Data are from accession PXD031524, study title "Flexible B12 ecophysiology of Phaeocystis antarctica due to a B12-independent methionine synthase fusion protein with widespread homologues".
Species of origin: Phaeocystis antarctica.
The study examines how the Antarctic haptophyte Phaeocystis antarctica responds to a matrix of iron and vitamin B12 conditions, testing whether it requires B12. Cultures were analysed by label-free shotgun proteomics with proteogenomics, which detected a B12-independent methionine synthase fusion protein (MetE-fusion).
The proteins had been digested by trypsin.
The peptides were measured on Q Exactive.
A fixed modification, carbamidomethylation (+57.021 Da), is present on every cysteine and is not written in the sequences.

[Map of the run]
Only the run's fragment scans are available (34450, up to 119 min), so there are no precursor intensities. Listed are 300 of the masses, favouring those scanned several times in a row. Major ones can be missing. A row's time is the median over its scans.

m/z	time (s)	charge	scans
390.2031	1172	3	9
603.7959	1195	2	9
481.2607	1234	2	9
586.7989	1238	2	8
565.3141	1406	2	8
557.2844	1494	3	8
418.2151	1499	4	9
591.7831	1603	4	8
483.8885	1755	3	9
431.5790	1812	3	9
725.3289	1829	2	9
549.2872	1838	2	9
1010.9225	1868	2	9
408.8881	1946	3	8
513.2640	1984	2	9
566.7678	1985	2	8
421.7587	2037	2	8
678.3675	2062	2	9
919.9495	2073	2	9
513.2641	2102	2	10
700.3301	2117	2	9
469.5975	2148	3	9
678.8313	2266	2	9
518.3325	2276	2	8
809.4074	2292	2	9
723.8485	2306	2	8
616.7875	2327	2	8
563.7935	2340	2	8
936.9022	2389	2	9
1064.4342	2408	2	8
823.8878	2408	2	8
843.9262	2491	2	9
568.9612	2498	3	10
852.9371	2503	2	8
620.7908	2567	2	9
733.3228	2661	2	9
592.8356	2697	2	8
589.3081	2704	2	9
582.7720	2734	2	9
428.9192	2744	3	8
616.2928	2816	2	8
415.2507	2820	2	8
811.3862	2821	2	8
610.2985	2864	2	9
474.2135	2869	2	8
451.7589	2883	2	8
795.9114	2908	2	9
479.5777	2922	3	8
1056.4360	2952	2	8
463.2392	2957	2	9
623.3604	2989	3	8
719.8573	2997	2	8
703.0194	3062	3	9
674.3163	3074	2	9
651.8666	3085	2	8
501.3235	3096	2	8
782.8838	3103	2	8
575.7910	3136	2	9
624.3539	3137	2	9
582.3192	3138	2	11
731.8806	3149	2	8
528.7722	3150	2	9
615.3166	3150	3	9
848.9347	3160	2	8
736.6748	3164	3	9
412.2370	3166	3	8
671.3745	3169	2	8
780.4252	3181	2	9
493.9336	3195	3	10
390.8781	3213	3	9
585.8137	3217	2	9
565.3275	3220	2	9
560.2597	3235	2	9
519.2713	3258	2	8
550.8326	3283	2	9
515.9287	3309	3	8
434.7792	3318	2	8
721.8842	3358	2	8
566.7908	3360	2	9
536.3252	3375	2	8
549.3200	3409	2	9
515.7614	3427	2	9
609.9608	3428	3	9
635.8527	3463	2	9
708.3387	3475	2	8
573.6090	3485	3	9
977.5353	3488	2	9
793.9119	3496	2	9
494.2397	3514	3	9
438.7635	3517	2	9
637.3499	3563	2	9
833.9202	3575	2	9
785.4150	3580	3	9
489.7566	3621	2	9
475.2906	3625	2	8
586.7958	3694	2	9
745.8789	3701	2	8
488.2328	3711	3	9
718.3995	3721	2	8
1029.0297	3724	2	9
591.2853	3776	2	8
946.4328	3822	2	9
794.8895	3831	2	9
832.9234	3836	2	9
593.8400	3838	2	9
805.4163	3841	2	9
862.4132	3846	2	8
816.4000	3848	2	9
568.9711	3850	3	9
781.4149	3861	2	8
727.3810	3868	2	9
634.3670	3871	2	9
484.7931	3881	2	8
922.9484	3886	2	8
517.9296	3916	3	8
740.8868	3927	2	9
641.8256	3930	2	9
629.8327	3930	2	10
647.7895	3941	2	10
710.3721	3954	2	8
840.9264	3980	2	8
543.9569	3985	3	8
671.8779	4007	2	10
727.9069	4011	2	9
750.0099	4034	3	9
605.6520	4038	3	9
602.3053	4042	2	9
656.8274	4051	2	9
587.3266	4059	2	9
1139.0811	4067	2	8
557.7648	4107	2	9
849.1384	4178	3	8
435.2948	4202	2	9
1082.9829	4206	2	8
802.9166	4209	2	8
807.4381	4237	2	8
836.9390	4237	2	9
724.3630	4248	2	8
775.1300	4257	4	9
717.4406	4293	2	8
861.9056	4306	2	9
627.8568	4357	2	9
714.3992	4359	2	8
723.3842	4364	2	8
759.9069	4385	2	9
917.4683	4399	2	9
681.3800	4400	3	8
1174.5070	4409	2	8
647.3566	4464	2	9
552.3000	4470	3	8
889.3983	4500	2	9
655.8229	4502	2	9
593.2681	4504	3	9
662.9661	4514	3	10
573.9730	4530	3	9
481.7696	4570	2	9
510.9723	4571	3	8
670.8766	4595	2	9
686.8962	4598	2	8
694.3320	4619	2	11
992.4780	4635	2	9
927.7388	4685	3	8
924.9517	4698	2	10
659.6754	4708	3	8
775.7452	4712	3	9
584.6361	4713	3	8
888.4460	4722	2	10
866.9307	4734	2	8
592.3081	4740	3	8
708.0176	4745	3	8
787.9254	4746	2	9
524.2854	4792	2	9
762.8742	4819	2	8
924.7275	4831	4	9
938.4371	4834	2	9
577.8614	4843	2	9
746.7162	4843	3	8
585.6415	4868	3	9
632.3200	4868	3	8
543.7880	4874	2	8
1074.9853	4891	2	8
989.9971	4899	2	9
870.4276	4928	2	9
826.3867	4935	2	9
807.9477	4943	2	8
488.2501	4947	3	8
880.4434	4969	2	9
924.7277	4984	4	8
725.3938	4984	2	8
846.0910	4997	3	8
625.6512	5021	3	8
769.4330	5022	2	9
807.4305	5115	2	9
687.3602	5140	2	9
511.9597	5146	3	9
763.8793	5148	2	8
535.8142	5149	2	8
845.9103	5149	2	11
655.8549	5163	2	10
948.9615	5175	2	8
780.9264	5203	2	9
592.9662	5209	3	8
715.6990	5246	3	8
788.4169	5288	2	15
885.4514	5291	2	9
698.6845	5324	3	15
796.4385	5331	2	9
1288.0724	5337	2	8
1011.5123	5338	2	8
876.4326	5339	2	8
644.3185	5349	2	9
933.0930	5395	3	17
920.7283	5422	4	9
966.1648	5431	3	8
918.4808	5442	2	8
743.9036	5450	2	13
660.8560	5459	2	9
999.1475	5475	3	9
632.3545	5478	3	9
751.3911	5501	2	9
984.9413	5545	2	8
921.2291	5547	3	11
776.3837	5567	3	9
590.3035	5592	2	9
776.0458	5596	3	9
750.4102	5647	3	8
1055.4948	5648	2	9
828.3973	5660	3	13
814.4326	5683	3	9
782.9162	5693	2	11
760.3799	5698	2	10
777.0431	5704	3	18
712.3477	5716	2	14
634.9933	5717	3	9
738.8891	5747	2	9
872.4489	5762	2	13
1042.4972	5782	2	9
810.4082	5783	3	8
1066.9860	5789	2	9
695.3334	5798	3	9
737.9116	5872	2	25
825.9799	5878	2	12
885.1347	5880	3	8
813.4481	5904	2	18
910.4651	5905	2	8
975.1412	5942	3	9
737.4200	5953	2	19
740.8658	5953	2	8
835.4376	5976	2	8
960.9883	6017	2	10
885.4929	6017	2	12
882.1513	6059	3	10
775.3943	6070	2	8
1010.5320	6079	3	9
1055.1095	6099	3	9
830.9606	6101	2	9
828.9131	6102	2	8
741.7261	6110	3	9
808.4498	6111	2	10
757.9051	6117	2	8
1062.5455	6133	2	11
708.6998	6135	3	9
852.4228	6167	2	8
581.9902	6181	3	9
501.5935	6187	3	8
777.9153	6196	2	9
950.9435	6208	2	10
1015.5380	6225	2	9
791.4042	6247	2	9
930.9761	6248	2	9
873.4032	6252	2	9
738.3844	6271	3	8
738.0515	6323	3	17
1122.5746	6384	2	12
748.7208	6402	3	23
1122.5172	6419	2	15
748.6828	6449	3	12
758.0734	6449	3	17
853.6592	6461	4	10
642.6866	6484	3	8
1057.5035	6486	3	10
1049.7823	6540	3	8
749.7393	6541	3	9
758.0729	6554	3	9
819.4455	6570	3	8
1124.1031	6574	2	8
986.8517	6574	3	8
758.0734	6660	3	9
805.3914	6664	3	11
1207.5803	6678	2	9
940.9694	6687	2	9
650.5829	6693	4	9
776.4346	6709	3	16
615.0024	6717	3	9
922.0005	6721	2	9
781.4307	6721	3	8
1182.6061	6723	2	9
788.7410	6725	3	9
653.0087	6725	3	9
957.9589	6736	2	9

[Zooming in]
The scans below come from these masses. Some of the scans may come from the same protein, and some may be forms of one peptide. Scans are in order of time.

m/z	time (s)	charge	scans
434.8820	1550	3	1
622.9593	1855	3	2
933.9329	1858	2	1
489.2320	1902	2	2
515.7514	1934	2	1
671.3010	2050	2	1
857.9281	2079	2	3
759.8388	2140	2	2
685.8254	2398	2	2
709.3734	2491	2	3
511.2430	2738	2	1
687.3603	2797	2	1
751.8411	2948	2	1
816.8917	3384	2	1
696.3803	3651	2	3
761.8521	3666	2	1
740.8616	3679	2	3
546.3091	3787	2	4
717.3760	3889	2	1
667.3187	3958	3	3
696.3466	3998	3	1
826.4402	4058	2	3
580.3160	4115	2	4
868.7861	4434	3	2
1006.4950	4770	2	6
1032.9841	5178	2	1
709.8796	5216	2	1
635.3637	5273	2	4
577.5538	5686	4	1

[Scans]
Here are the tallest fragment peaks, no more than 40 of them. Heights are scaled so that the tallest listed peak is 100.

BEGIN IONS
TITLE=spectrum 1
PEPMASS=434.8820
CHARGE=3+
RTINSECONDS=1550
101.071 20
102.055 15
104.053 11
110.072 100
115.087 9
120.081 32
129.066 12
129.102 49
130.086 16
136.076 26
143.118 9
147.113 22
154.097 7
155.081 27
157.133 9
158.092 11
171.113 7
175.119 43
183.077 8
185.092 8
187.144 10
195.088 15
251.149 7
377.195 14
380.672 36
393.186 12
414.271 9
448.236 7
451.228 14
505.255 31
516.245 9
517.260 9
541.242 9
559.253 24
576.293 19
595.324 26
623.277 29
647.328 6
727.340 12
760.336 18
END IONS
ID: KPDMSPAAGAAMR
ID confidence: almost certain
Protein: Uncharacterized protein (PANT1444_LOCUS14289, A0A7S0EXA9)
Peak labels:
| m/z | ion |
|---|---|
| 175.119 | y(1) |
| 505.255 | y(5) |
| 559.253 | b(5) |
| 576.293 | y(6) |
| 377.195 | y(3) |
| 727.340 | b(7) |
| 104.053 | immonium M |
| 158.092 | y(1)-NH3 |
| 541.242 | b(5)-H2O |
| 448.236 | y(4) |
| 647.328 | y(7) |

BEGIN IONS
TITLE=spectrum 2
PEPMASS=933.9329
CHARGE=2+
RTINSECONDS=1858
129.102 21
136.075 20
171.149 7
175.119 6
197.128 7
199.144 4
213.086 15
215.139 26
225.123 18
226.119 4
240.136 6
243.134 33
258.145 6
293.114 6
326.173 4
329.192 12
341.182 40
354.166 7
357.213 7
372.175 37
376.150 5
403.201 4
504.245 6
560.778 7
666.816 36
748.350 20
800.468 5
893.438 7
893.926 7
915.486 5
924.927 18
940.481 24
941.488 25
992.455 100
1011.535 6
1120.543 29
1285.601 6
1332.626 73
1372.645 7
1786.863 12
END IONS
ID: ELEYPDKPNTNYNNR
ID confidence: almost certain
Protein: Transketolase-like pyrimidine-binding domain-containing protein (PANT1444_LOCUS12435, A0A6T7SKE6)
Peak labels:
| m/z | ion |
|---|---|
| 992.455 | y(8) |
| 1332.626 | y(11) |
| 341.182 | internal PDK |
| 372.175 | b(3) |
| 666.816 | y(11)++ |
| 243.134 | b(2) |
| 1120.543 | y(9) |
| 215.139 | a(2) |
| 136.075 | immonium Y |
| 748.350 | y(12)++ |
| 225.123 | b(2)-H2O |
| 924.927 | precursor-H2O++ |
| 213.086 | internal PD |
| 560.778 | y(9)++ |
| 354.166 | b(3)-H2O |
| 293.114 | internal EY |
| 504.245 | internal YPDK |
| 175.119 | y(1) |
| 376.150 | internal YPD |
| 403.201 | y(3) |

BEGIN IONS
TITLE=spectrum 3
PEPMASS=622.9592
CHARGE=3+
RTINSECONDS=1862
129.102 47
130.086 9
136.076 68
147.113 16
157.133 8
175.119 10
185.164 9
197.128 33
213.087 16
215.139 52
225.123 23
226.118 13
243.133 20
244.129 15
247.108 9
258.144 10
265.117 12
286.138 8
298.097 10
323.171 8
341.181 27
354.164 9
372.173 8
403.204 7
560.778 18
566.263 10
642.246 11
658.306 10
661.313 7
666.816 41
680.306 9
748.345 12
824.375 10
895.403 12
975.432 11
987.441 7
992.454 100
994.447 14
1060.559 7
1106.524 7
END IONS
Same neutral mass as scan 2, in a different charge state and at about the same time. Shared peaks include scan 2's b(2), b(3), y(1), y(3), y(8), y(9)++, y(11)++ and y(12)++.
ID: ELEYPDKPNTNYNNR
ID confidence: almost certain
Protein: Transketolase-like pyrimidine-binding domain-containing protein (PANT1444_LOCUS12435, A0A6T7SKE6)
Peak labels:
| m/z | ion |
|---|---|
| 992.454 | y(8) |
| 136.076 | immonium Y |
| 215.139 | a(2) |
| 666.816 | y(11)++ |
| 341.181 | internal PDK |
| 225.123 | b(2)-H2O |
| 243.133 | b(2) |
| 560.778 | y(9)++ |
| 213.087 | internal PD |
| 244.129 | internal DK |
| 748.345 | y(12)++ |
| 895.403 | y(7) |
| 975.432 | y(8)-NH3 |
| 566.263 | y(4) |
| 658.306 | y(11)-NH3++ |
| 175.119 | y(1) |
| 354.164 | b(3)-H2O |
| 680.306 | y(5) |
| 372.173 | b(3) |
| 403.204 | y(3) |

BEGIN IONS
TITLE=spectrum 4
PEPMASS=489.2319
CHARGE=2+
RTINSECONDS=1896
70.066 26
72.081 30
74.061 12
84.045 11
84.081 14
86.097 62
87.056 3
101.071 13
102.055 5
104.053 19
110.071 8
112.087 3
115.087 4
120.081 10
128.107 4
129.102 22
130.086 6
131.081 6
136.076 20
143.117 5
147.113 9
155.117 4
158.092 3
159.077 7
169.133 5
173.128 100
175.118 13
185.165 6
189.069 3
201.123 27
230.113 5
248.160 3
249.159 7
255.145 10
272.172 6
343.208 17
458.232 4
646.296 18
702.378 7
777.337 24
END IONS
ID: TVMGMDAPR
ID confidence: almost certain
Protein: GS catalytic domain-containing protein (PANT1444_LOCUS18548, A0A7S0NDI9)
Peak labels:
| m/z | ion |
|---|---|
| 173.128 | a(2) |
| 72.081 | immonium V |
| 201.123 | b(2) |
| 70.066 | immonium P |
| 777.337 | y(7) |
| 104.053 | immonium M |
| 646.296 | y(6) |
| 343.208 | y(3) |
| 175.118 | y(1) |
| 74.061 | a(1) |
| 255.145 | y(2)-NH3 |
| 272.172 | y(2) |
| 458.232 | y(4) |
| 158.092 | y(1)-NH3 |
| 189.069 | internal MG |
| 112.087 | immonium R-NH3 |

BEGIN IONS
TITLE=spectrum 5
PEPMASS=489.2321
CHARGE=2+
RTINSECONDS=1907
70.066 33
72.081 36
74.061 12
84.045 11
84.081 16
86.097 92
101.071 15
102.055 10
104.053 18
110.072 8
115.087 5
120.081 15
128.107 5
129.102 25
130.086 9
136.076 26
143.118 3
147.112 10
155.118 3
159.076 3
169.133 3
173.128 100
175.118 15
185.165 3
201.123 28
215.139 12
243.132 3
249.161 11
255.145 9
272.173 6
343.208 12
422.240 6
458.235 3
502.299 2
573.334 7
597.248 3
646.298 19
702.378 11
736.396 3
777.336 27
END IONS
The same precursor as scan 4 and at about the same time. Shared peaks include that scan's b(2), y(1), y(2), y(3), y(4), y(6) and y(7).
ID: TVMGMDAPR
ID confidence: almost certain
Protein: GS catalytic domain-containing protein (PANT1444_LOCUS18548, A0A7S0NDI9)
Peak labels:
| m/z | ion |
|---|---|
| 173.128 | a(2) |
| 72.081 | immonium V |
| 70.066 | immonium P |
| 201.123 | b(2) |
| 777.336 | y(7) |
| 646.298 | y(6) |
| 104.053 | immonium M |
| 175.118 | y(1) |
| 74.061 | a(1) |
| 343.208 | y(3) |
| 255.145 | y(2)-NH3 |
| 272.173 | y(2) |
| 458.235 | y(4) |

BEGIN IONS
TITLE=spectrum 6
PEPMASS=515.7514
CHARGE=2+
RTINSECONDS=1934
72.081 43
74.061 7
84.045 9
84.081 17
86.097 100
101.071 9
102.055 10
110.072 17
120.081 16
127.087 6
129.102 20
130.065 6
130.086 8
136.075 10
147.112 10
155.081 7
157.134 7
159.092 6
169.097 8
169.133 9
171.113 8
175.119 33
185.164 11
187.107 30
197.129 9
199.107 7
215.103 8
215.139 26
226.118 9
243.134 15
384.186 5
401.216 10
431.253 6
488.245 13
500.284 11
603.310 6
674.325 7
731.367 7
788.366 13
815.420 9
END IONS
ID: LENWSPER
ID confidence: almost certain
Protein: Acetyl-CoA carboxylase (PANT1444_LOCUS14218, A0A7S0HNJ0)
Peak labels:
| m/z | ion |
|---|---|
| 86.097 | immonium L/I |
| 175.119 | y(1) |
| 215.139 | a(2) |
| 243.134 | b(2) |
| 488.245 | y(4) |
| 788.366 | y(6) |
| 102.055 | immonium E |
| 401.216 | y(3) |
| 84.045 | immonium E-H2O |
| 674.325 | y(5) |
| 159.092 | immonium W |
| 384.186 | y(3)-NH3 |

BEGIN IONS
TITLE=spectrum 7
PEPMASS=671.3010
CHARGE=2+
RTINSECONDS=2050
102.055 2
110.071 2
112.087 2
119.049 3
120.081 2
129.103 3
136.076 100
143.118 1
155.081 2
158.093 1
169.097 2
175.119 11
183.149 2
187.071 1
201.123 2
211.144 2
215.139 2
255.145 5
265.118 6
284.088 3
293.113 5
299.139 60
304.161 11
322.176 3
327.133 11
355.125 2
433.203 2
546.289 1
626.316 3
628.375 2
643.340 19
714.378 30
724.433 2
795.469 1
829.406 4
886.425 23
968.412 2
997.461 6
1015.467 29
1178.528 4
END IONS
ID: YYEGDAPLEER
ID confidence: almost certain
Protein: Acetyl-CoA carboxylase (PANT1444_LOCUS14218, A0A7S0HNJ0)
Peak labels:
| m/z | ion |
|---|---|
| 136.076 | immonium Y |
| 299.139 | a(2) |
| 714.378 | y(6) |
| 1015.467 | y(9) |
| 886.425 | y(8) |
| 643.340 | y(5) |
| 327.133 | b(2) |
| 175.119 | y(1) |
| 304.161 | y(2) |
| 997.461 | y(9)-H2O |
| 265.118 | internal YE-CO |
| 293.113 | internal YE |
| 829.406 | y(7) |
| 1178.528 | y(10) |
| 626.316 | y(5)-NH3 |
| 322.176 | y(5)++ |
| 169.097 | internal AP |
| 183.149 | internal PL-CO |
| 112.087 | immonium R-NH3 |
| 433.203 | y(3) |
| 102.055 | immonium E |
| 211.144 | internal PL |
| 546.289 | y(4) |
| 187.071 | internal EG |
| 158.093 | y(1)-NH3 |

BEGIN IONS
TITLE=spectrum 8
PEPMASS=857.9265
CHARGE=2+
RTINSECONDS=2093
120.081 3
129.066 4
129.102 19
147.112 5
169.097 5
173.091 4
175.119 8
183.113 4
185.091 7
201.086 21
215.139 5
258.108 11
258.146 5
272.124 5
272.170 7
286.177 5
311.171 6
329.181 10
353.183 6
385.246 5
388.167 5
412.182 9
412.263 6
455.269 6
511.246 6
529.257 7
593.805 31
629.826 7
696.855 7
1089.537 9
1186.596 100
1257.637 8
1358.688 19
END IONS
ID: AEGVTAPPADETQSLTK
ID confidence: highly likely
Protein: Sugar phosphate transporter domain-containing protein (PANT1444_LOCUS11502, A0A7S0ETA6)
Peak labels:
| m/z | ion |
|---|---|
| 1186.596 | y(11) |
| 593.805 | y(11)++ |
| 201.086 | b(2) |
| 1358.688 | y(13) |
| 129.102 | y(1)-H2O |
| 258.108 | b(3) |
| 329.181 | internal QSL |
| 1089.537 | y(10) |
| 1257.637 | y(12) |
| 529.257 | b(6) |
| 311.171 | internal QSL-H2O |
| 511.246 | b(6)-H2O |
| 147.112 | y(1) |
| 215.139 | internal LT |
| 169.097 | internal AP |
| 258.146 | internal GVT |
| 173.091 | a(2) |

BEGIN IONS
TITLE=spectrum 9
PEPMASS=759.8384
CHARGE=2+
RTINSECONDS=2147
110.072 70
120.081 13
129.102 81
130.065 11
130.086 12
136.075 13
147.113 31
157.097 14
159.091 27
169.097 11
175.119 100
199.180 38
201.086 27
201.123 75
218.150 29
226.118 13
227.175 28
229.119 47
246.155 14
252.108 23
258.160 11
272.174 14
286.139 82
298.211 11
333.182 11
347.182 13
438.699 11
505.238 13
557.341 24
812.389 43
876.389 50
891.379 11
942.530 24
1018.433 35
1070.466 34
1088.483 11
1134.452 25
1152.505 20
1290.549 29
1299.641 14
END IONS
ID: DLGVEEPVNM[+15.9949]EDR
ID confidence: highly likely
Protein: NAD-dependent epimerase/dehydratase domain-containing protein (PANT1444_LOCUS4443, A0A7S0HGG7)
Peak labels:
| m/z | ion |
|---|---|
| 175.119 | y(1) |
| 286.139 | b(3) |
| 201.123 | a(2) |
| 876.389 | y(7) |
| 229.119 | b(2) |
| 812.389 | y(7)-CH4SO |
| 1070.466 | y(9)-CH4SO |
| 1290.549 | y(11) |
| 1134.452 | y(9) |
| 438.699 | y(7)++ |

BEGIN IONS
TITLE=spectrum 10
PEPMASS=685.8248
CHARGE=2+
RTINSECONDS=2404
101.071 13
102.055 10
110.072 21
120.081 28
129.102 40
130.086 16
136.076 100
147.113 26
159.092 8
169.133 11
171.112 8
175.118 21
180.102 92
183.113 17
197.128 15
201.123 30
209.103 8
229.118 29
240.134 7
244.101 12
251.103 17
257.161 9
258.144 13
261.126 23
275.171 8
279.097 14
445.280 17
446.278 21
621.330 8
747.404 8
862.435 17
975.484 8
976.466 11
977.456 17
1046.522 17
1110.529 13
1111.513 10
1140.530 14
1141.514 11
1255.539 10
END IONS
ID: LM[+15.9949]ASSM[+15.9949]SGQWLK
ID confidence: highly likely
Protein: Acetyl-CoA carboxylase (PANT1444_LOCUS14218, A0A7S0HNJ0)
Peak labels:
| m/z | ion |
|---|---|
| 129.102 | y(1)-H2O |
| 147.113 | y(1) |
| 261.126 | b(2) |
| 446.278 | y(3) |
| 1046.522 | y(10)-CH4SO |
| 130.086 | y(1)-NH3 |
| 197.128 | b(2)-CH4SO |
| 101.071 | immonium Q |
| 1110.529 | y(10) |
| 159.092 | immonium W |
| 975.484 | y(9)-CH4SO |

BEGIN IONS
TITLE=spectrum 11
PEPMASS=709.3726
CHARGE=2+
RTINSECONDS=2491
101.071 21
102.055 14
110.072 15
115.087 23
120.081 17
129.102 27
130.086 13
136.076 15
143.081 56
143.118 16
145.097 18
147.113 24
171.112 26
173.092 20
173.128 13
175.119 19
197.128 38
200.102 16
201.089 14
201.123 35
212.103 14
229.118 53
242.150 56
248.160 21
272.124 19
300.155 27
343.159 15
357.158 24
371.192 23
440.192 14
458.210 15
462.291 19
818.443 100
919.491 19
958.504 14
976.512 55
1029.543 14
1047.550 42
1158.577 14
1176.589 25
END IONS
ID: AAVEAGTPMQTLTK
ID confidence: almost certain
Protein: anthranilate phosphoribosyltransferase (PANT1444_LOCUS11811, A0A7S0HR39)
Peak labels:
| m/z | ion |
|---|---|
| 818.443 | y(7) |
| 143.081 | b(2) |
| 242.150 | b(3) |
| 976.512 | y(9) |
| 229.118 | internal VE |
| 1047.550 | y(10) |
| 201.123 | internal VE-CO |
| 300.155 | internal AVE |
| 129.102 | y(1)-H2O |
| 171.112 | internal AV |
| 1176.589 | y(11) |
| 357.158 | internal PMQ |
| 147.113 | y(1) |
| 115.087 | a(2) |
| 371.192 | b(4) |
| 101.071 | immonium Q |
| 248.160 | y(2) |
| 173.092 | internal EA-CO |
| 462.291 | y(4) |
| 919.491 | y(8) |
| 143.118 | internal AV-CO |
| 1158.577 | y(11)-H2O |
| 102.055 | immonium E |
| 201.089 | internal EA |
| 958.504 | y(9)-H2O |
| 1029.543 | y(10)-H2O |
| 130.086 | y(1)-NH3 |

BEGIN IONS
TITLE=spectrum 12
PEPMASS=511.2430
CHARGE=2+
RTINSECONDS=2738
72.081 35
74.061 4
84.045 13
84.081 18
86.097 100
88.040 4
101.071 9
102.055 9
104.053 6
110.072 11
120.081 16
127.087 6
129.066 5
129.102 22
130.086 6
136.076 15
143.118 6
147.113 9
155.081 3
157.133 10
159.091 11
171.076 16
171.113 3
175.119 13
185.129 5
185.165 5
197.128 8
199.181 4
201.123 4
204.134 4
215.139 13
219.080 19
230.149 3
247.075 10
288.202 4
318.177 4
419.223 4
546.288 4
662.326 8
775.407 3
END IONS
ID: DMIGWTNGK
ID confidence: almost certain
Protein: Uncharacterized protein (PANT1444_LOCUS19099, A0A7S0I0T5)
Peak labels:
| m/z | ion |
|---|---|
| 86.097 | immonium L/I |
| 129.102 | y(1)-H2O |
| 219.080 | a(2) |
| 84.081 | immonium K-NH3 |
| 159.091 | immonium W |
| 247.075 | b(2) |
| 147.113 | y(1) |
| 662.326 | y(6) |
| 104.053 | immonium M |
| 130.086 | y(1)-NH3 |
| 143.118 | internal IG-CO |
| 88.040 | a(1) |
| 318.177 | y(3) |
| 74.061 | immonium T |
| 419.223 | y(4) |
| 204.134 | y(2) |
| 775.407 | y(7) |
| 171.113 | internal IG |

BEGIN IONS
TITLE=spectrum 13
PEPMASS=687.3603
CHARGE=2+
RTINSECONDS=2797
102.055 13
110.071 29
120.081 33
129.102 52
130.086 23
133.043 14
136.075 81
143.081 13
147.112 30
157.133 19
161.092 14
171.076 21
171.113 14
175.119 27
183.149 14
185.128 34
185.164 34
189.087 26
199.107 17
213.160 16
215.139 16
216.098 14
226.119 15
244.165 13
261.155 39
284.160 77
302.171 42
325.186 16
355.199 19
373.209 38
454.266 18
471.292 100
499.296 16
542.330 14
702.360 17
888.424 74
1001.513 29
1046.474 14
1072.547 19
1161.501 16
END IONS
ID: STLALGECAPLNK
ID confidence: almost certain
Protein: Transketolase-like pyrimidine-binding domain-containing protein (PANT1444_LOCUS12435, A0A6T7SKE6)
Peak labels:
| m/z | ion |
|---|---|
| 471.292 | y(4) |
| 284.160 | b(3)-H2O |
| 888.424 | y(8) |
| 129.102 | y(1)-H2O |
| 302.171 | b(3) |
| 261.155 | y(2) |
| 373.209 | b(4) |
| 185.128 | internal LA |
| 147.112 | y(1) |
| 1001.513 | y(9) |
| 189.087 | b(2) |
| 130.086 | y(1)-NH3 |
| 171.076 | b(2)-H2O |
| 1072.547 | y(10) |
| 157.133 | internal LA-CO |
| 355.199 | b(4)-H2O |
| 454.266 | y(4)-NH3 |
| 702.360 | y(6) |
| 325.186 | internal PLN |
| 215.139 | internal TL |
| 133.043 | immonium C(cam) |
| 161.092 | a(2) |
| 171.113 | internal LG |
| 542.330 | y(5) |
| 102.055 | immonium E |

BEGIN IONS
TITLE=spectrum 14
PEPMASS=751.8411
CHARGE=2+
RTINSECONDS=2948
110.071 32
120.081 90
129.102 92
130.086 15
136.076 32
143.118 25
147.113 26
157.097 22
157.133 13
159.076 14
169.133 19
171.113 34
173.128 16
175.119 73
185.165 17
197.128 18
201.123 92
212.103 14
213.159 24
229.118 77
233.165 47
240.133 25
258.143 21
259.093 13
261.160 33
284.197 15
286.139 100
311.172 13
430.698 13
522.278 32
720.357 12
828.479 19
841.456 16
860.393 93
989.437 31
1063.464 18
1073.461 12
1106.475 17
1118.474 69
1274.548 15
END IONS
Against scan 9, the neutral mass is about 15.99 Da lighter. The peaks in common include scan 9's b(2), b(3) and y(1). Shifted by that mass, divided by the ion's charge: that scan's y(7) to 860.393, y(7)++ to 430.698, y(9) to 1118.474.
ID: DLGVEEPVNMEDR
ID confidence: almost certain
Protein: NAD-dependent epimerase/dehydratase domain-containing protein (PANT1444_LOCUS4443, A0A7S0HGG7)
Peak labels:
| m/z | ion |
|---|---|
| 286.139 | b(3) |
| 860.393 | y(7) |
| 201.123 | a(2) |
| 129.102 | internal GV-CO |
| 229.118 | b(2) |
| 175.119 | y(1) |
| 1118.474 | y(9) |
| 171.113 | internal LG |
| 989.437 | y(8) |
| 143.118 | internal LG-CO |
| 157.097 | internal GV |
| 258.143 | a(3) |
| 169.133 | internal PV-CO |
| 197.128 | internal PV |
| 259.093 | internal EE |
| 430.698 | y(7)++ |
| 311.172 | internal PVN |

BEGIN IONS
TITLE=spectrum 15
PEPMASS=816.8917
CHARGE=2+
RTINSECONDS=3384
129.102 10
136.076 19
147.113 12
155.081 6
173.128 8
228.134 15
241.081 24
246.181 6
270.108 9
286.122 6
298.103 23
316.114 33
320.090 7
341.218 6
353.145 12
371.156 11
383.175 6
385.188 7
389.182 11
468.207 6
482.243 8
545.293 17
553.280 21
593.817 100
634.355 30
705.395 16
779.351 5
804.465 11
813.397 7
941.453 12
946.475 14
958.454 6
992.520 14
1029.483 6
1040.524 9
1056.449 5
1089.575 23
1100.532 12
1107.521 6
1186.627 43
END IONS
ID: EEGMPPGMVAPYQVK
ID confidence: almost certain
Protein: CobW C-terminal domain-containing protein (PANT1444_LOCUS19898, A0A7S0NEY4)
Peak labels:
| m/z | ion |
|---|---|
| 593.817 | y(11)++ |
| 1186.627 | y(11) |
| 316.114 | b(3) |
| 634.355 | y(5) |
| 241.081 | b(2)-H2O |
| 298.103 | b(3)-H2O |
| 1089.575 | y(10) |
| 553.280 | internal PPGMVA |
| 136.076 | immonium Y |
| 545.293 | y(10)++ |
| 705.395 | y(6) |
| 228.134 | internal QV |
| 992.520 | y(9) |
| 147.113 | y(1) |
| 389.182 | internal PYQ |
| 804.465 | y(7) |
| 129.102 | y(1)-H2O |
| 482.243 | internal PPGMV |
| 385.188 | internal PGMV |
| 155.081 | internal PG |
| 286.122 | internal GMP |
| 246.181 | y(2) |
| 383.175 | internal GMPP |

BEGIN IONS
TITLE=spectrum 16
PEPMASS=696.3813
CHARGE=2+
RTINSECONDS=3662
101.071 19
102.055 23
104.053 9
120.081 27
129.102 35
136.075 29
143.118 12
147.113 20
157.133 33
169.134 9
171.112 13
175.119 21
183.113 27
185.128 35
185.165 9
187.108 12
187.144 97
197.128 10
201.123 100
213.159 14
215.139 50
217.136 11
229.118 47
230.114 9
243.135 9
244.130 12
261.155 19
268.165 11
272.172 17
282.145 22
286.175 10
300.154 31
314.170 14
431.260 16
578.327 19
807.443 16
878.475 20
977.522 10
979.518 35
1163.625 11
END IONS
ID: EVALTATQFGLNK
ID confidence: almost certain
Protein: Acetyl-CoA carboxylase (PANT1444_LOCUS14218, A0A7S0HNJ0)
Peak labels:
| m/z | ion |
|---|---|
| 201.123 | a(2) |
| 187.144 | internal LT-CO |
| 215.139 | internal LT |
| 229.118 | b(2) |
| 185.128 | internal AL |
| 129.102 | y(1)-H2O |
| 979.518 | y(9) |
| 157.133 | internal AL-CO |
| 300.154 | b(3) |
| 120.081 | immonium F |
| 102.055 | a(1) |
| 282.145 | b(3)-H2O |
| 878.475 | y(8) |
| 147.113 | y(1) |
| 101.071 | immonium Q |
| 261.155 | y(2) |
| 578.327 | y(5) |
| 431.260 | y(4) |
| 171.112 | internal VA |
| 143.118 | internal VA-CO |
| 244.130 | y(2)-NH3 |
| 268.165 | internal ALT-H2O |
| 197.128 | internal LT-H2O |
| 286.175 | internal ALT |
| 230.114 | internal TQ |

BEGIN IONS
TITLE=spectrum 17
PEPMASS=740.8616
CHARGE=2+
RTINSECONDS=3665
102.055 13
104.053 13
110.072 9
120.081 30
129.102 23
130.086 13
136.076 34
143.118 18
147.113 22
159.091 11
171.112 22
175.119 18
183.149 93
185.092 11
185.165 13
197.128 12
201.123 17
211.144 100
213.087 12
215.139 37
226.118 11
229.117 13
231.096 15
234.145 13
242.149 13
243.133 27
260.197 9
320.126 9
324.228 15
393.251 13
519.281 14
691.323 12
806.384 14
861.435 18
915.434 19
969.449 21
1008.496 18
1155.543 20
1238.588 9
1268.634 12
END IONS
ID: LETEFGINDSDLK
ID confidence: almost certain
Protein: Transketolase-like pyrimidine-binding domain-containing protein (PANT1444_LOCUS12435, A0A6T7SKE6)
Peak labels:
| m/z | ion |
|---|---|
| 215.139 | a(2) |
| 120.081 | immonium F |
| 243.133 | b(2) |
| 129.102 | y(1)-H2O |
| 147.113 | y(1) |
| 861.435 | y(8) |
| 1008.496 | y(9) |
| 102.055 | immonium E |
| 130.086 | y(1)-NH3 |
| 691.323 | y(6) |
| 260.197 | y(2) |
| 1238.588 | y(11) |

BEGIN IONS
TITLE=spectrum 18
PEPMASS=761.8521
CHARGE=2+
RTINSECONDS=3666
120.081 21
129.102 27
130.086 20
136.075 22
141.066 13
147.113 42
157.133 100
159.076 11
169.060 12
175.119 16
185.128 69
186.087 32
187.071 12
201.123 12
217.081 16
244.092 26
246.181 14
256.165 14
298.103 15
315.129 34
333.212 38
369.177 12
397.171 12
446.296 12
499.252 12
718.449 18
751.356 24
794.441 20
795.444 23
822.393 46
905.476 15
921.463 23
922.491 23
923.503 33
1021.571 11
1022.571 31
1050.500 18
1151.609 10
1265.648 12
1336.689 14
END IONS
ID: GETGQEVAGMVSAMR
ID confidence: highly likely
Protein: anthranilate phosphoribosyltransferase (PANT1444_LOCUS11811, A0A7S0HR39)
Peak labels:
| m/z | ion |
|---|---|
| 822.393 | y(8) |
| 751.356 | y(7) |
| 921.463 | y(9) |
| 1050.500 | y(10) |
| 175.119 | y(1) |
| 187.071 | b(2) |
| 169.060 | b(2)-H2O |
| 159.076 | a(2) |
Probable second peptide in the scan: AIANEVQSNFISVK, charge 2, m/z 760.41; its peaks: y(1) 147.113, b(2) 185.128, y(2) 246.181, b(3) 256.165, y(3) 333.212, y(4) 446.296, b(5) 499.252, y(7) 794.441, y(8) 922.491, y(9) 1021.571

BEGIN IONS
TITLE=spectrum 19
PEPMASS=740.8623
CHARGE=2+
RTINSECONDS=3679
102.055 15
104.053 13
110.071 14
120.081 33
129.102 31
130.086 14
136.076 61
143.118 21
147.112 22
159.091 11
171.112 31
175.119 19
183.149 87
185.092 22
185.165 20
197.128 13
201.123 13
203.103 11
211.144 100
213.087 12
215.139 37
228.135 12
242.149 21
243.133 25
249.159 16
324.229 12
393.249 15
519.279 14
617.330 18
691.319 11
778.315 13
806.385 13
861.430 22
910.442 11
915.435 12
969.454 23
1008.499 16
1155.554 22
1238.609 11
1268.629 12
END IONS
Same precursor as scan 17 and at about the same time. The peaks in common include scan 17's b(2), y(1), y(6), y(8) and y(9).
ID: LETEFGINDSDLK
ID confidence: highly likely
Protein: Transketolase-like pyrimidine-binding domain-containing protein (PANT1444_LOCUS12435, A0A6T7SKE6)
Peak labels:
| m/z | ion |
|---|---|
| 215.139 | a(2) |
| 120.081 | immonium F |
| 129.102 | y(1)-H2O |
| 243.133 | b(2) |
| 147.112 | y(1) |
| 861.430 | y(8) |
| 1008.499 | y(9) |
| 102.055 | immonium E |
| 130.086 | y(1)-NH3 |
| 691.319 | y(6) |

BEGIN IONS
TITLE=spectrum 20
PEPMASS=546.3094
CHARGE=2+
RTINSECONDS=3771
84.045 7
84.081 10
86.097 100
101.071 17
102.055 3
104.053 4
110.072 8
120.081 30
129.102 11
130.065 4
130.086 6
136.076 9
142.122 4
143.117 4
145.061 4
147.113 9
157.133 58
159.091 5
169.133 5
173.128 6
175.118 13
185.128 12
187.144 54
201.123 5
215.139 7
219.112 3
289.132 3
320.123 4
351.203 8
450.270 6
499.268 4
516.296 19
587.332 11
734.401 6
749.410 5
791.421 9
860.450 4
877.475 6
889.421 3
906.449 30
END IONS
ID: TIQDALVGFK
ID confidence: almost certain
Protein: Acetyl-CoA carboxylase (PANT1444_LOCUS14218, A0A7S0HNJ0)
Peak labels:
| m/z | ion |
|---|---|
| 86.097 | immonium L/I |
| 157.133 | internal AL-CO |
| 187.144 | a(2) |
| 120.081 | immonium F |
| 101.071 | immonium Q |
| 185.128 | internal AL |
| 129.102 | y(1)-H2O |
| 84.081 | immonium K-NH3 |
| 147.113 | y(1) |
| 351.203 | y(3) |
| 215.139 | b(2) |
| 84.045 | immonium Q-NH3 |
| 877.475 | y(8) |
| 130.086 | y(1)-NH3 |
| 450.270 | y(4) |
| 860.450 | y(8)-NH3 |

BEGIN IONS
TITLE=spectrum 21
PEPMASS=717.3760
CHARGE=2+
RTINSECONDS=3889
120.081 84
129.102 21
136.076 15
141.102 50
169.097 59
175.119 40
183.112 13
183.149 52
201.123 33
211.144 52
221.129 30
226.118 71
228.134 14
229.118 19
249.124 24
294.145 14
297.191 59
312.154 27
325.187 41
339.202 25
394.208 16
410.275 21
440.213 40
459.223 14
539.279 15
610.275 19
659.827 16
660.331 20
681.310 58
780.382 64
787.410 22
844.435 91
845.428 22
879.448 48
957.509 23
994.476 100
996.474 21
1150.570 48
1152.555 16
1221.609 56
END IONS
ID: EVTFIGPTSPVMR
ID confidence: almost certain
Protein: Acetyl-CoA carboxylase (PANT1444_LOCUS14218, A0A7S0HNJ0)
Peak labels:
| m/z | ion |
|---|---|
| 844.435 | y(8) |
| 120.081 | immonium F |
| 175.119 | y(1) |
| 201.123 | a(2) |
| 312.154 | b(3)-H2O |
| 957.509 | y(9) |
| 845.428 | b(8) |
| 787.410 | y(7) |
| 229.118 | b(2) |
| 394.208 | y(7)++ |
| 459.223 | b(4)-H2O |
Probable second peptide in the scan: LPAGVDVVAFQCR, charge 2, m/z 716.37; its peaks: b(2) 211.144, b(4) 339.202, y(4) 610.275, y(5) 681.310, y(6) 780.382, y(7) 879.448, y(8) 994.476, y(10) 1150.570

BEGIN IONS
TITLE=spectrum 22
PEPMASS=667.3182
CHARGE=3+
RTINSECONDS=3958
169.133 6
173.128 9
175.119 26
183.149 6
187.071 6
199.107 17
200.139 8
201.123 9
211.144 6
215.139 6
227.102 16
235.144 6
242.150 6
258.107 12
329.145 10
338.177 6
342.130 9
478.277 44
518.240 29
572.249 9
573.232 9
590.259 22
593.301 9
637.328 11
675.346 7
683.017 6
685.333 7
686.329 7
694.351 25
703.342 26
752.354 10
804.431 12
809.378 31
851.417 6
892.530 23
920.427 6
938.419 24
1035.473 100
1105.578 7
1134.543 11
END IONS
ID: LQGGSM[+15.9949]IYVPEDTDGFVR
ID confidence: almost certain
Protein: CobW C-terminal domain-containing protein (PANT1444_LOCUS19898, A0A7S0NEY4)
Peak labels:
| m/z | ion |
|---|---|
| 1035.473 | y(9) |
| 478.277 | y(4) |
| 809.378 | y(7) |
| 518.240 | y(9)++ |
| 175.119 | y(1) |
| 703.342 | b(7) |
| 694.351 | y(6) |
| 938.419 | y(8) |
| 590.259 | b(6) |
| 199.107 | internal PE-CO |
| 227.102 | internal PE |
| 1134.543 | y(10) |
| 593.301 | y(5) |
| 573.232 | b(6)-NH3 |
| 342.130 | internal PED |
| 572.249 | b(6)-H2O |
| 685.333 | b(7)-H2O |
| 675.346 | a(7) |
| 242.150 | b(2) |

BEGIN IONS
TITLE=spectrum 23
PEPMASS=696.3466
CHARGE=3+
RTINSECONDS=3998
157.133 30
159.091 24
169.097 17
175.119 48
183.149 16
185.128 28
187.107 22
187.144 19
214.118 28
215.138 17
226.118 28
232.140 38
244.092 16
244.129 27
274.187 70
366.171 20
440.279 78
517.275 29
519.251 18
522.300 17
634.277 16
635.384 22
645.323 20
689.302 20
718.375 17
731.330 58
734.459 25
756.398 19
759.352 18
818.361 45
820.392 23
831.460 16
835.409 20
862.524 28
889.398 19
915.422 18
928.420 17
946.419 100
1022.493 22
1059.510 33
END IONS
ID: AAAATGAMAAQLLGASPDETNR
ID confidence: highly likely
Protein: Uncharacterized protein (PANT1444_LOCUS19099, A0A7S0I0T5)
Peak labels:
| m/z | ion |
|---|---|
| 946.419 | y(9) |
| 731.330 | y(6) |
| 175.119 | y(1) |
| 818.361 | y(7) |
| 1059.510 | y(10) |
| 226.118 | internal AAT-H2O |
| 214.118 | b(3) |
| 244.129 | internal AAT |
| 366.171 | y(6)++ |
| 889.398 | y(8) |
| 519.251 | y(4) |
| 634.277 | y(5) |

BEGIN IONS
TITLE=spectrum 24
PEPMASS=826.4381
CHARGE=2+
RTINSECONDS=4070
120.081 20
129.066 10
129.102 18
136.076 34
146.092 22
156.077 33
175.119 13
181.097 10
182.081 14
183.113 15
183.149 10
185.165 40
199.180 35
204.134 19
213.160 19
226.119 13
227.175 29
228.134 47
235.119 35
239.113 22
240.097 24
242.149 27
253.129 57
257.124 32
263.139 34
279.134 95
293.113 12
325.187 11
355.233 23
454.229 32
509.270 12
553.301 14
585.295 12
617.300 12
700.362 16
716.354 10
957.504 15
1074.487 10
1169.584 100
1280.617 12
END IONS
ID: ILQQPDGSLFVSYGK
ID confidence: almost certain
Protein: Acetyl-CoA carboxylase (PANT1444_LOCUS14218, A0A7S0HNJ0)
Peak labels:
| m/z | ion |
|---|---|
| 1169.584 | y(11) |
| 199.180 | a(2) |
| 136.076 | immonium Y |
| 454.229 | y(4) |
| 227.175 | b(2) |
| 355.233 | b(3) |
| 120.081 | immonium F |
| 204.134 | y(2) |
| 129.102 | y(1)-H2O |
| 700.362 | y(6) |
| 957.504 | y(9) |
| 553.301 | y(5) |
| 585.295 | y(11)++ |
| 1280.617 | y(12)-NH3 |

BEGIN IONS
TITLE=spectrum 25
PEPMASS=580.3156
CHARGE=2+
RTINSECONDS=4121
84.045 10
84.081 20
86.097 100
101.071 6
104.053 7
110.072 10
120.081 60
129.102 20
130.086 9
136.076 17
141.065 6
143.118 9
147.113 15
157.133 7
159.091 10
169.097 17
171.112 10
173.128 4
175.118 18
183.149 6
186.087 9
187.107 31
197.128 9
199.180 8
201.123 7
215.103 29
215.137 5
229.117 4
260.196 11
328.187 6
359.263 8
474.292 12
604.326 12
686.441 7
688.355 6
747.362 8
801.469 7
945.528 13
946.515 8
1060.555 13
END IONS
ID: VDGSDLVDVLK
ID confidence: almost certain
Protein: Transketolase-like pyrimidine-binding domain-containing protein (PANT1444_LOCUS12435, A0A6T7SKE6)
Peak labels:
| m/z | ion |
|---|---|
| 86.097 | immonium L/I |
| 187.107 | a(2) |
| 215.103 | b(2) |
| 129.102 | y(1)-H2O |
| 84.081 | immonium K-NH3 |
| 147.113 | y(1) |
| 945.528 | y(9) |
| 1060.555 | y(10) |
| 474.292 | y(4) |
| 260.196 | y(2) |
| 130.086 | y(1)-NH3 |
| 359.263 | y(3) |
| 801.469 | y(7) |
| 201.123 | internal DL-CO |
| 686.441 | y(6) |
| 328.187 | internal DLV |
| 229.117 | internal DL |

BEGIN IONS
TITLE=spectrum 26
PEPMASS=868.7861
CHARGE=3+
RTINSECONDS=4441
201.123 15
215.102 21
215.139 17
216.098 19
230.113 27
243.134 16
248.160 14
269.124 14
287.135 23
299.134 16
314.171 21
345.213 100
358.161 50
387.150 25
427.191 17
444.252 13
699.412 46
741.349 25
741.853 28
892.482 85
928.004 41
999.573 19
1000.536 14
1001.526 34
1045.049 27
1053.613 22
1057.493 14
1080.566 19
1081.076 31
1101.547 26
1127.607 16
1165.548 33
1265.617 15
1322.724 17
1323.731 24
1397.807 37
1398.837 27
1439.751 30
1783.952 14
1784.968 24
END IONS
ID: SAASQASFAPSSDPVERPITFLPTK
ID confidence: highly likely
Protein: Acetyl-CoA carboxylase (PANT1444_LOCUS14218, A0A7S0HNJ0)
Peak labels:
| m/z | ion |
|---|---|
| 345.213 | y(3) |
| 892.482 | y(16)++ |
| 699.412 | y(12)++ |
| 928.004 | y(17)++ |
| 1397.807 | y(12) |
| 1001.526 | y(18)++ |
| 1081.076 | y(20)++ isotope |
| 230.113 | b(3) |
| 1045.049 | y(19)++ |
| 387.150 | internal PSSD |
| 1784.968 | y(16) isotope |
| 287.135 | internal ASQ |
| 216.098 | internal SQ |
| 1080.566 | y(20)++ |
| 427.191 | b(5)-H2O |
| 215.139 | internal IT |
| 299.134 | b(4)-H2O |
| 248.160 | y(2) |
| 1783.952 | y(16) |
| 269.124 | internal ASQ-H2O |

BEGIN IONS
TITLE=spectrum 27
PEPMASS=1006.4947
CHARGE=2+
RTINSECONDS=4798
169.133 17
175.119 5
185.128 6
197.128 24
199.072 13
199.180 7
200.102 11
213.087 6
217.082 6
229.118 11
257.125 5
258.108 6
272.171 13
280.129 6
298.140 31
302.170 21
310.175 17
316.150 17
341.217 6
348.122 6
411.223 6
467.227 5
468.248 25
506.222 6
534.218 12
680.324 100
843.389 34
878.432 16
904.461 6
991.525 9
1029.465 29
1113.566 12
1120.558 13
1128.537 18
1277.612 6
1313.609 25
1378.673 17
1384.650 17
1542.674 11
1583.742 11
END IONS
ID: ESVLAQAGQVWYPDSAYK
ID confidence: almost certain
Protein: Acetyl-CoA carboxylase (PANT1444_LOCUS14218, A0A7S0HNJ0)
Peak labels:
| m/z | ion |
|---|---|
| 680.324 | y(6) |
| 843.389 | y(7) |
| 298.140 | b(3)-H2O |
| 1029.465 | y(8) |
| 468.248 | y(4) |
| 1313.609 | y(11) |
| 1128.537 | y(9) |
| 310.175 | y(2) |
| 1384.650 | y(12) |
| 316.150 | b(3) |
| 199.072 | b(2)-H2O |
| 534.218 | internal PDSAY |
| 200.102 | internal AQ |
| 1583.742 | y(14) |
| 411.223 | b(4)-H2O |
| 213.087 | internal PD |
| 217.082 | b(2) |
| 185.128 | internal LA |
| 257.125 | internal QAG |

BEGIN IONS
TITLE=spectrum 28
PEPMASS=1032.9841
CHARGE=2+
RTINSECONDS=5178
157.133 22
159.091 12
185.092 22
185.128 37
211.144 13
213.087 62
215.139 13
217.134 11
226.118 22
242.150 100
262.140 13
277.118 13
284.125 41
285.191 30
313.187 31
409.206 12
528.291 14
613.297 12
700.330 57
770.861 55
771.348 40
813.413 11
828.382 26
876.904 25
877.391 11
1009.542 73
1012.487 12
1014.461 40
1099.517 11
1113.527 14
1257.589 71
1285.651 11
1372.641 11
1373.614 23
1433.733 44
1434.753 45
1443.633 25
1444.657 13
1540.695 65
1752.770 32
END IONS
ID: LAGAPDPADGSVWQSGFFDK
ID confidence: almost certain
Protein: Acetyl-CoA carboxylase (PANT1444_LOCUS14218, A0A7S0HNJ0)
Peak labels:
| m/z | ion |
|---|---|
| 242.150 | b(3) |
| 1257.589 | y(11) |
| 1540.695 | y(14) |
| 213.087 | internal PD |
| 700.330 | y(6) |
| 770.861 | y(14)++ |
| 284.125 | internal APD |
| 1014.461 | y(8) |
| 185.128 | b(2) |
| 1752.770 | y(16) |
| 313.187 | b(4) |
| 285.191 | a(4) |
| 828.382 | y(7) |
| 1443.633 | y(13) |
| 876.904 | y(16)++ |
| 226.118 | internal GAP |
| 185.092 | internal PD-CO |
| 157.133 | a(2) |
| 1113.527 | y(9) |
| 262.140 | y(2) |
| 159.091 | immonium W |
| 613.297 | y(5) |
| 409.206 | y(3) |
| 1372.641 | y(12) |

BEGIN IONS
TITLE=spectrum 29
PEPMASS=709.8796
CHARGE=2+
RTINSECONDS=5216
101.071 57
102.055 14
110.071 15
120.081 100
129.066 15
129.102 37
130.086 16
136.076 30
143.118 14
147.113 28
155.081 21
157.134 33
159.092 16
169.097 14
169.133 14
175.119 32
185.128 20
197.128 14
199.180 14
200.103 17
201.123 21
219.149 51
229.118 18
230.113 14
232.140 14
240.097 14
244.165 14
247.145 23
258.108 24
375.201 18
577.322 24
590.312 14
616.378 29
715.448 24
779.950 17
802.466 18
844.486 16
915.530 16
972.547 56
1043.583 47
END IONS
ID: AITDAFELLSNPK
ID confidence: less likely
Close rivals: MKPPPPMPTPPTK (less likely)
The evidence is split between these peptides.
Protein: J domain-containing protein (PANT1444_LOCUS919, A0A7S0HBW0), if the peptide is right
Peak labels (first sequence):
| m/z | ion |
|---|---|
| 120.081 | immonium F |
| 129.102 | y(1)-H2O |
| 157.134 | a(2) |
| 147.113 | y(1) |
| 185.128 | b(2) |
| 130.086 | y(1)-NH3 |
| 244.165 | y(2) |
| 102.055 | immonium E |
Probable second peptide in the scan: FTQAGAEVSALLGR, charge 2, m/z 710.38; its peaks: y(1) 175.119, y(2) 232.140, y(6) 616.378, y(7) 715.448, y(8) 844.486, y(9) 915.530, y(10) 972.547, y(11) 1043.583

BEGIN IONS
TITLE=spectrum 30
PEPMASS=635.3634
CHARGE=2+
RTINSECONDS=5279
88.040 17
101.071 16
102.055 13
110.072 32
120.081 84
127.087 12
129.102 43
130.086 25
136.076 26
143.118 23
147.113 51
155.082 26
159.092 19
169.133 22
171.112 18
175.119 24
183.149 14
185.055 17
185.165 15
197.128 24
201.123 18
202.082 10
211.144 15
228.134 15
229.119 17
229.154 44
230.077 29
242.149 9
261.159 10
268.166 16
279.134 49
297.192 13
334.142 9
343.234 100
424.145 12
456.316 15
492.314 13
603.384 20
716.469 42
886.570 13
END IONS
ID: DNGPGILFLPVK
ID confidence: almost certain
Protein: Transketolase-like pyrimidine-binding domain-containing protein (PANT1444_LOCUS12435, A0A6T7SKE6)
Peak labels:
| m/z | ion |
|---|---|
| 343.234 | y(3) |
| 120.081 | immonium F |
| 147.113 | y(1) |
| 229.154 | y(2)-NH3 |
| 129.102 | y(1)-H2O |
| 716.469 | y(6) |
| 230.077 | b(2) |
| 155.082 | internal GP |
| 130.086 | y(1)-NH3 |
| 197.128 | internal PV |
| 143.118 | internal GI-CO |
| 169.133 | internal PV-CO |
| 603.384 | y(5) |
| 171.112 | internal GI |
| 88.040 | a(1) |
| 268.166 | internal PGI |
| 211.144 | internal LP |
| 456.316 | y(4) |
| 183.149 | internal LP-CO |
| 492.314 | y(9)++ |
| 886.570 | y(8) |
| 127.087 | internal GP-CO |
| 424.145 | b(5)-NH3 |
| 202.082 | a(2) |
| 261.159 | internal LF |

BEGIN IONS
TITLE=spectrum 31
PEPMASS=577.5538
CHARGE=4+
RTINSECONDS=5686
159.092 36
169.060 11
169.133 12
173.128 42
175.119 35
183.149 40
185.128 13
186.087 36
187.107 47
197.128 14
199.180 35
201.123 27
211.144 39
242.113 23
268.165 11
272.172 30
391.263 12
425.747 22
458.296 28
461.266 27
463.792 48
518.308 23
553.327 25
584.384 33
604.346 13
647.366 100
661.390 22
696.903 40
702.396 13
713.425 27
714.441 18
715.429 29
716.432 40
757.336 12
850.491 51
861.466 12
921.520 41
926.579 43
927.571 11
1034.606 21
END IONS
ID: ANAESLDDVVSTALAHEALKPR
ID confidence: almost certain
Protein: Acetyl-CoA carboxylase (PANT1444_LOCUS14218, A0A7S0HNJ0)
Peak labels:
| m/z | ion |
|---|---|
| 647.366 | y(12)++ |
| 850.491 | y(7) |
| 187.107 | internal VS |
| 173.128 | internal SL-CO |
| 921.520 | y(8) |
| 696.903 | y(13)++ |
| 186.087 | b(2) |
| 175.119 | y(1) |
| 584.384 | y(5) |
| 272.172 | y(2) |
| 201.123 | internal SL |
| 713.425 | y(6) |
| 461.266 | y(8)++ |
| 553.327 | y(10)++ |
| 425.747 | y(7)++ |
| 1034.606 | y(9) |
| 185.128 | internal AL |
| 861.466 | y(16)++ |
| 169.060 | b(2)-NH3 |

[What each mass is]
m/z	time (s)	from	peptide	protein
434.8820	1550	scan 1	KPDMSPAAGAAMR	Uncharacterized protein (A0A7S0EXA9)
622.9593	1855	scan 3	ELEYPDKPNTNYNNR	Transketolase-like pyrimidine-binding domain-containing protein (A0A6T7SKE6)
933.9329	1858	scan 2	ELEYPDKPNTNYNNR	Transketolase-like pyrimidine-binding domain-containing protein (A0A6T7SKE6)
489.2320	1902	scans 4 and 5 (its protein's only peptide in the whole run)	TVMGMDAPR	GS catalytic domain-containing protein (A0A7S0NDI9) (rests on one peptide)
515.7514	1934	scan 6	LENWSPER	Acetyl-CoA carboxylase (A0A7S0HNJ0)
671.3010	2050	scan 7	YYEGDAPLEER	Acetyl-CoA carboxylase (A0A7S0HNJ0)
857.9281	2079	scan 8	AEGVTAPPADETQSLTK	Sugar phosphate transporter domain-containing protein (A0A7S0ETA6)
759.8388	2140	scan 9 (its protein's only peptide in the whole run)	DLGVEEPVNM[+15.9949]EDR	NAD-dependent epimerase/dehydratase domain-containing protein (A0A7S0HGG7) (rests on one peptide)
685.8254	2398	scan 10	LM[+15.9949]ASSM[+15.9949]SGQWLK	Acetyl-CoA carboxylase (A0A7S0HNJ0)
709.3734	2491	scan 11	AAVEAGTPMQTLTK	anthranilate phosphoribosyltransferase (A0A7S0HR39)
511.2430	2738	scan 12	DMIGWTNGK	Uncharacterized protein (A0A7S0I0T5)
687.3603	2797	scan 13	STLALGECAPLNK	Transketolase-like pyrimidine-binding domain-containing protein (A0A6T7SKE6)
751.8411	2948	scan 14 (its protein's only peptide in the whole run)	DLGVEEPVNMEDR	NAD-dependent epimerase/dehydratase domain-containing protein (A0A7S0HGG7) (rests on one peptide)
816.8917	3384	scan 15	EEGMPPGMVAPYQVK	CobW C-terminal domain-containing protein (A0A7S0NEY4)
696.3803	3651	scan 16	EVALTATQFGLNK	Acetyl-CoA carboxylase (A0A7S0HNJ0)
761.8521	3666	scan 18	GETGQEVAGMVSAMR	anthranilate phosphoribosyltransferase (A0A7S0HR39)
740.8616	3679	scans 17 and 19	LETEFGINDSDLK	Transketolase-like pyrimidine-binding domain-containing protein (A0A6T7SKE6)
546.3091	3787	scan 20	TIQDALVGFK	Acetyl-CoA carboxylase (A0A7S0HNJ0)
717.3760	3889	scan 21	EVTFIGPTSPVMR	Acetyl-CoA carboxylase (A0A7S0HNJ0)
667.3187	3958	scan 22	LQGGSM[+15.9949]IYVPEDTDGFVR	CobW C-terminal domain-containing protein (A0A7S0NEY4)
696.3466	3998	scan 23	AAAATGAMAAQLLGASPDETNR	Uncharacterized protein (A0A7S0I0T5)
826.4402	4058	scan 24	ILQQPDGSLFVSYGK	Acetyl-CoA carboxylase (A0A7S0HNJ0)
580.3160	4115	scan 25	VDGSDLVDVLK	Transketolase-like pyrimidine-binding domain-containing protein (A0A6T7SKE6)
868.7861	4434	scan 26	SAASQASFAPSSDPVERPITFLPTK	Acetyl-CoA carboxylase (A0A7S0HNJ0)
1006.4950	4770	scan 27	ESVLAQAGQVWYPDSAYK	Acetyl-CoA carboxylase (A0A7S0HNJ0)
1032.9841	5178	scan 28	LAGAPDPADGSVWQSGFFDK	Acetyl-CoA carboxylase (A0A7S0HNJ0)
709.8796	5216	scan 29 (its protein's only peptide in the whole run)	AITDAFELLSNPK (only a guess)	J domain-containing protein (A0A7S0HBW0), if the peptide is right (rests on one peptide)
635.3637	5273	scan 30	DNGPGILFLPVK	Transketolase-like pyrimidine-binding domain-containing protein (A0A6T7SKE6)
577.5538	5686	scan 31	ANAESLDDVVSTALAHEALKPR	Acetyl-CoA carboxylase (A0A7S0HNJ0)

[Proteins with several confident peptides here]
- Scans 2, 3, 13, 17, 19, 25 and 30: 5 peptides of Transketolase-like pyrimidine-binding domain-containing protein (PANT1444_LOCUS12435, A0A6T7SKE6). These scans cover residues 91-103, 318-328, 425-439, 637-648 and 655-667 of its 808 residues.
- Scans 6, 7, 10, 16, 20, 21, 24, 26, 27, 28 and 31: 11 peptides of Acetyl-CoA carboxylase (PANT1444_LOCUS14218, A0A7S0HNJ0). These scans cover residues 86-96, 224-236, 636-645, 700-714, 1007-1028, 1074-1086, 1300-1307, 1436-1447, 1807-1831, 1840-1859 and 1910-1927 of its 2212 residues.
- Scans 11 and 18: 2 peptides of anthranilate phosphoribosyltransferase (PANT1444_LOCUS11811, A0A7S0HR39). These scans cover residues 65-79 and 332-345 of its 353 residues.
- Scans 12 and 23: 2 peptides of Uncharacterized protein (PANT1444_LOCUS19099, A0A7S0I0T5). These scans cover residues 12-33 and 151-159 of its 173 residues.
- Scans 15 and 22: 2 peptides of CobW C-terminal domain-containing protein (PANT1444_LOCUS19898, A0A7S0NEY4). These scans cover residues 234-266 of its 268 residues.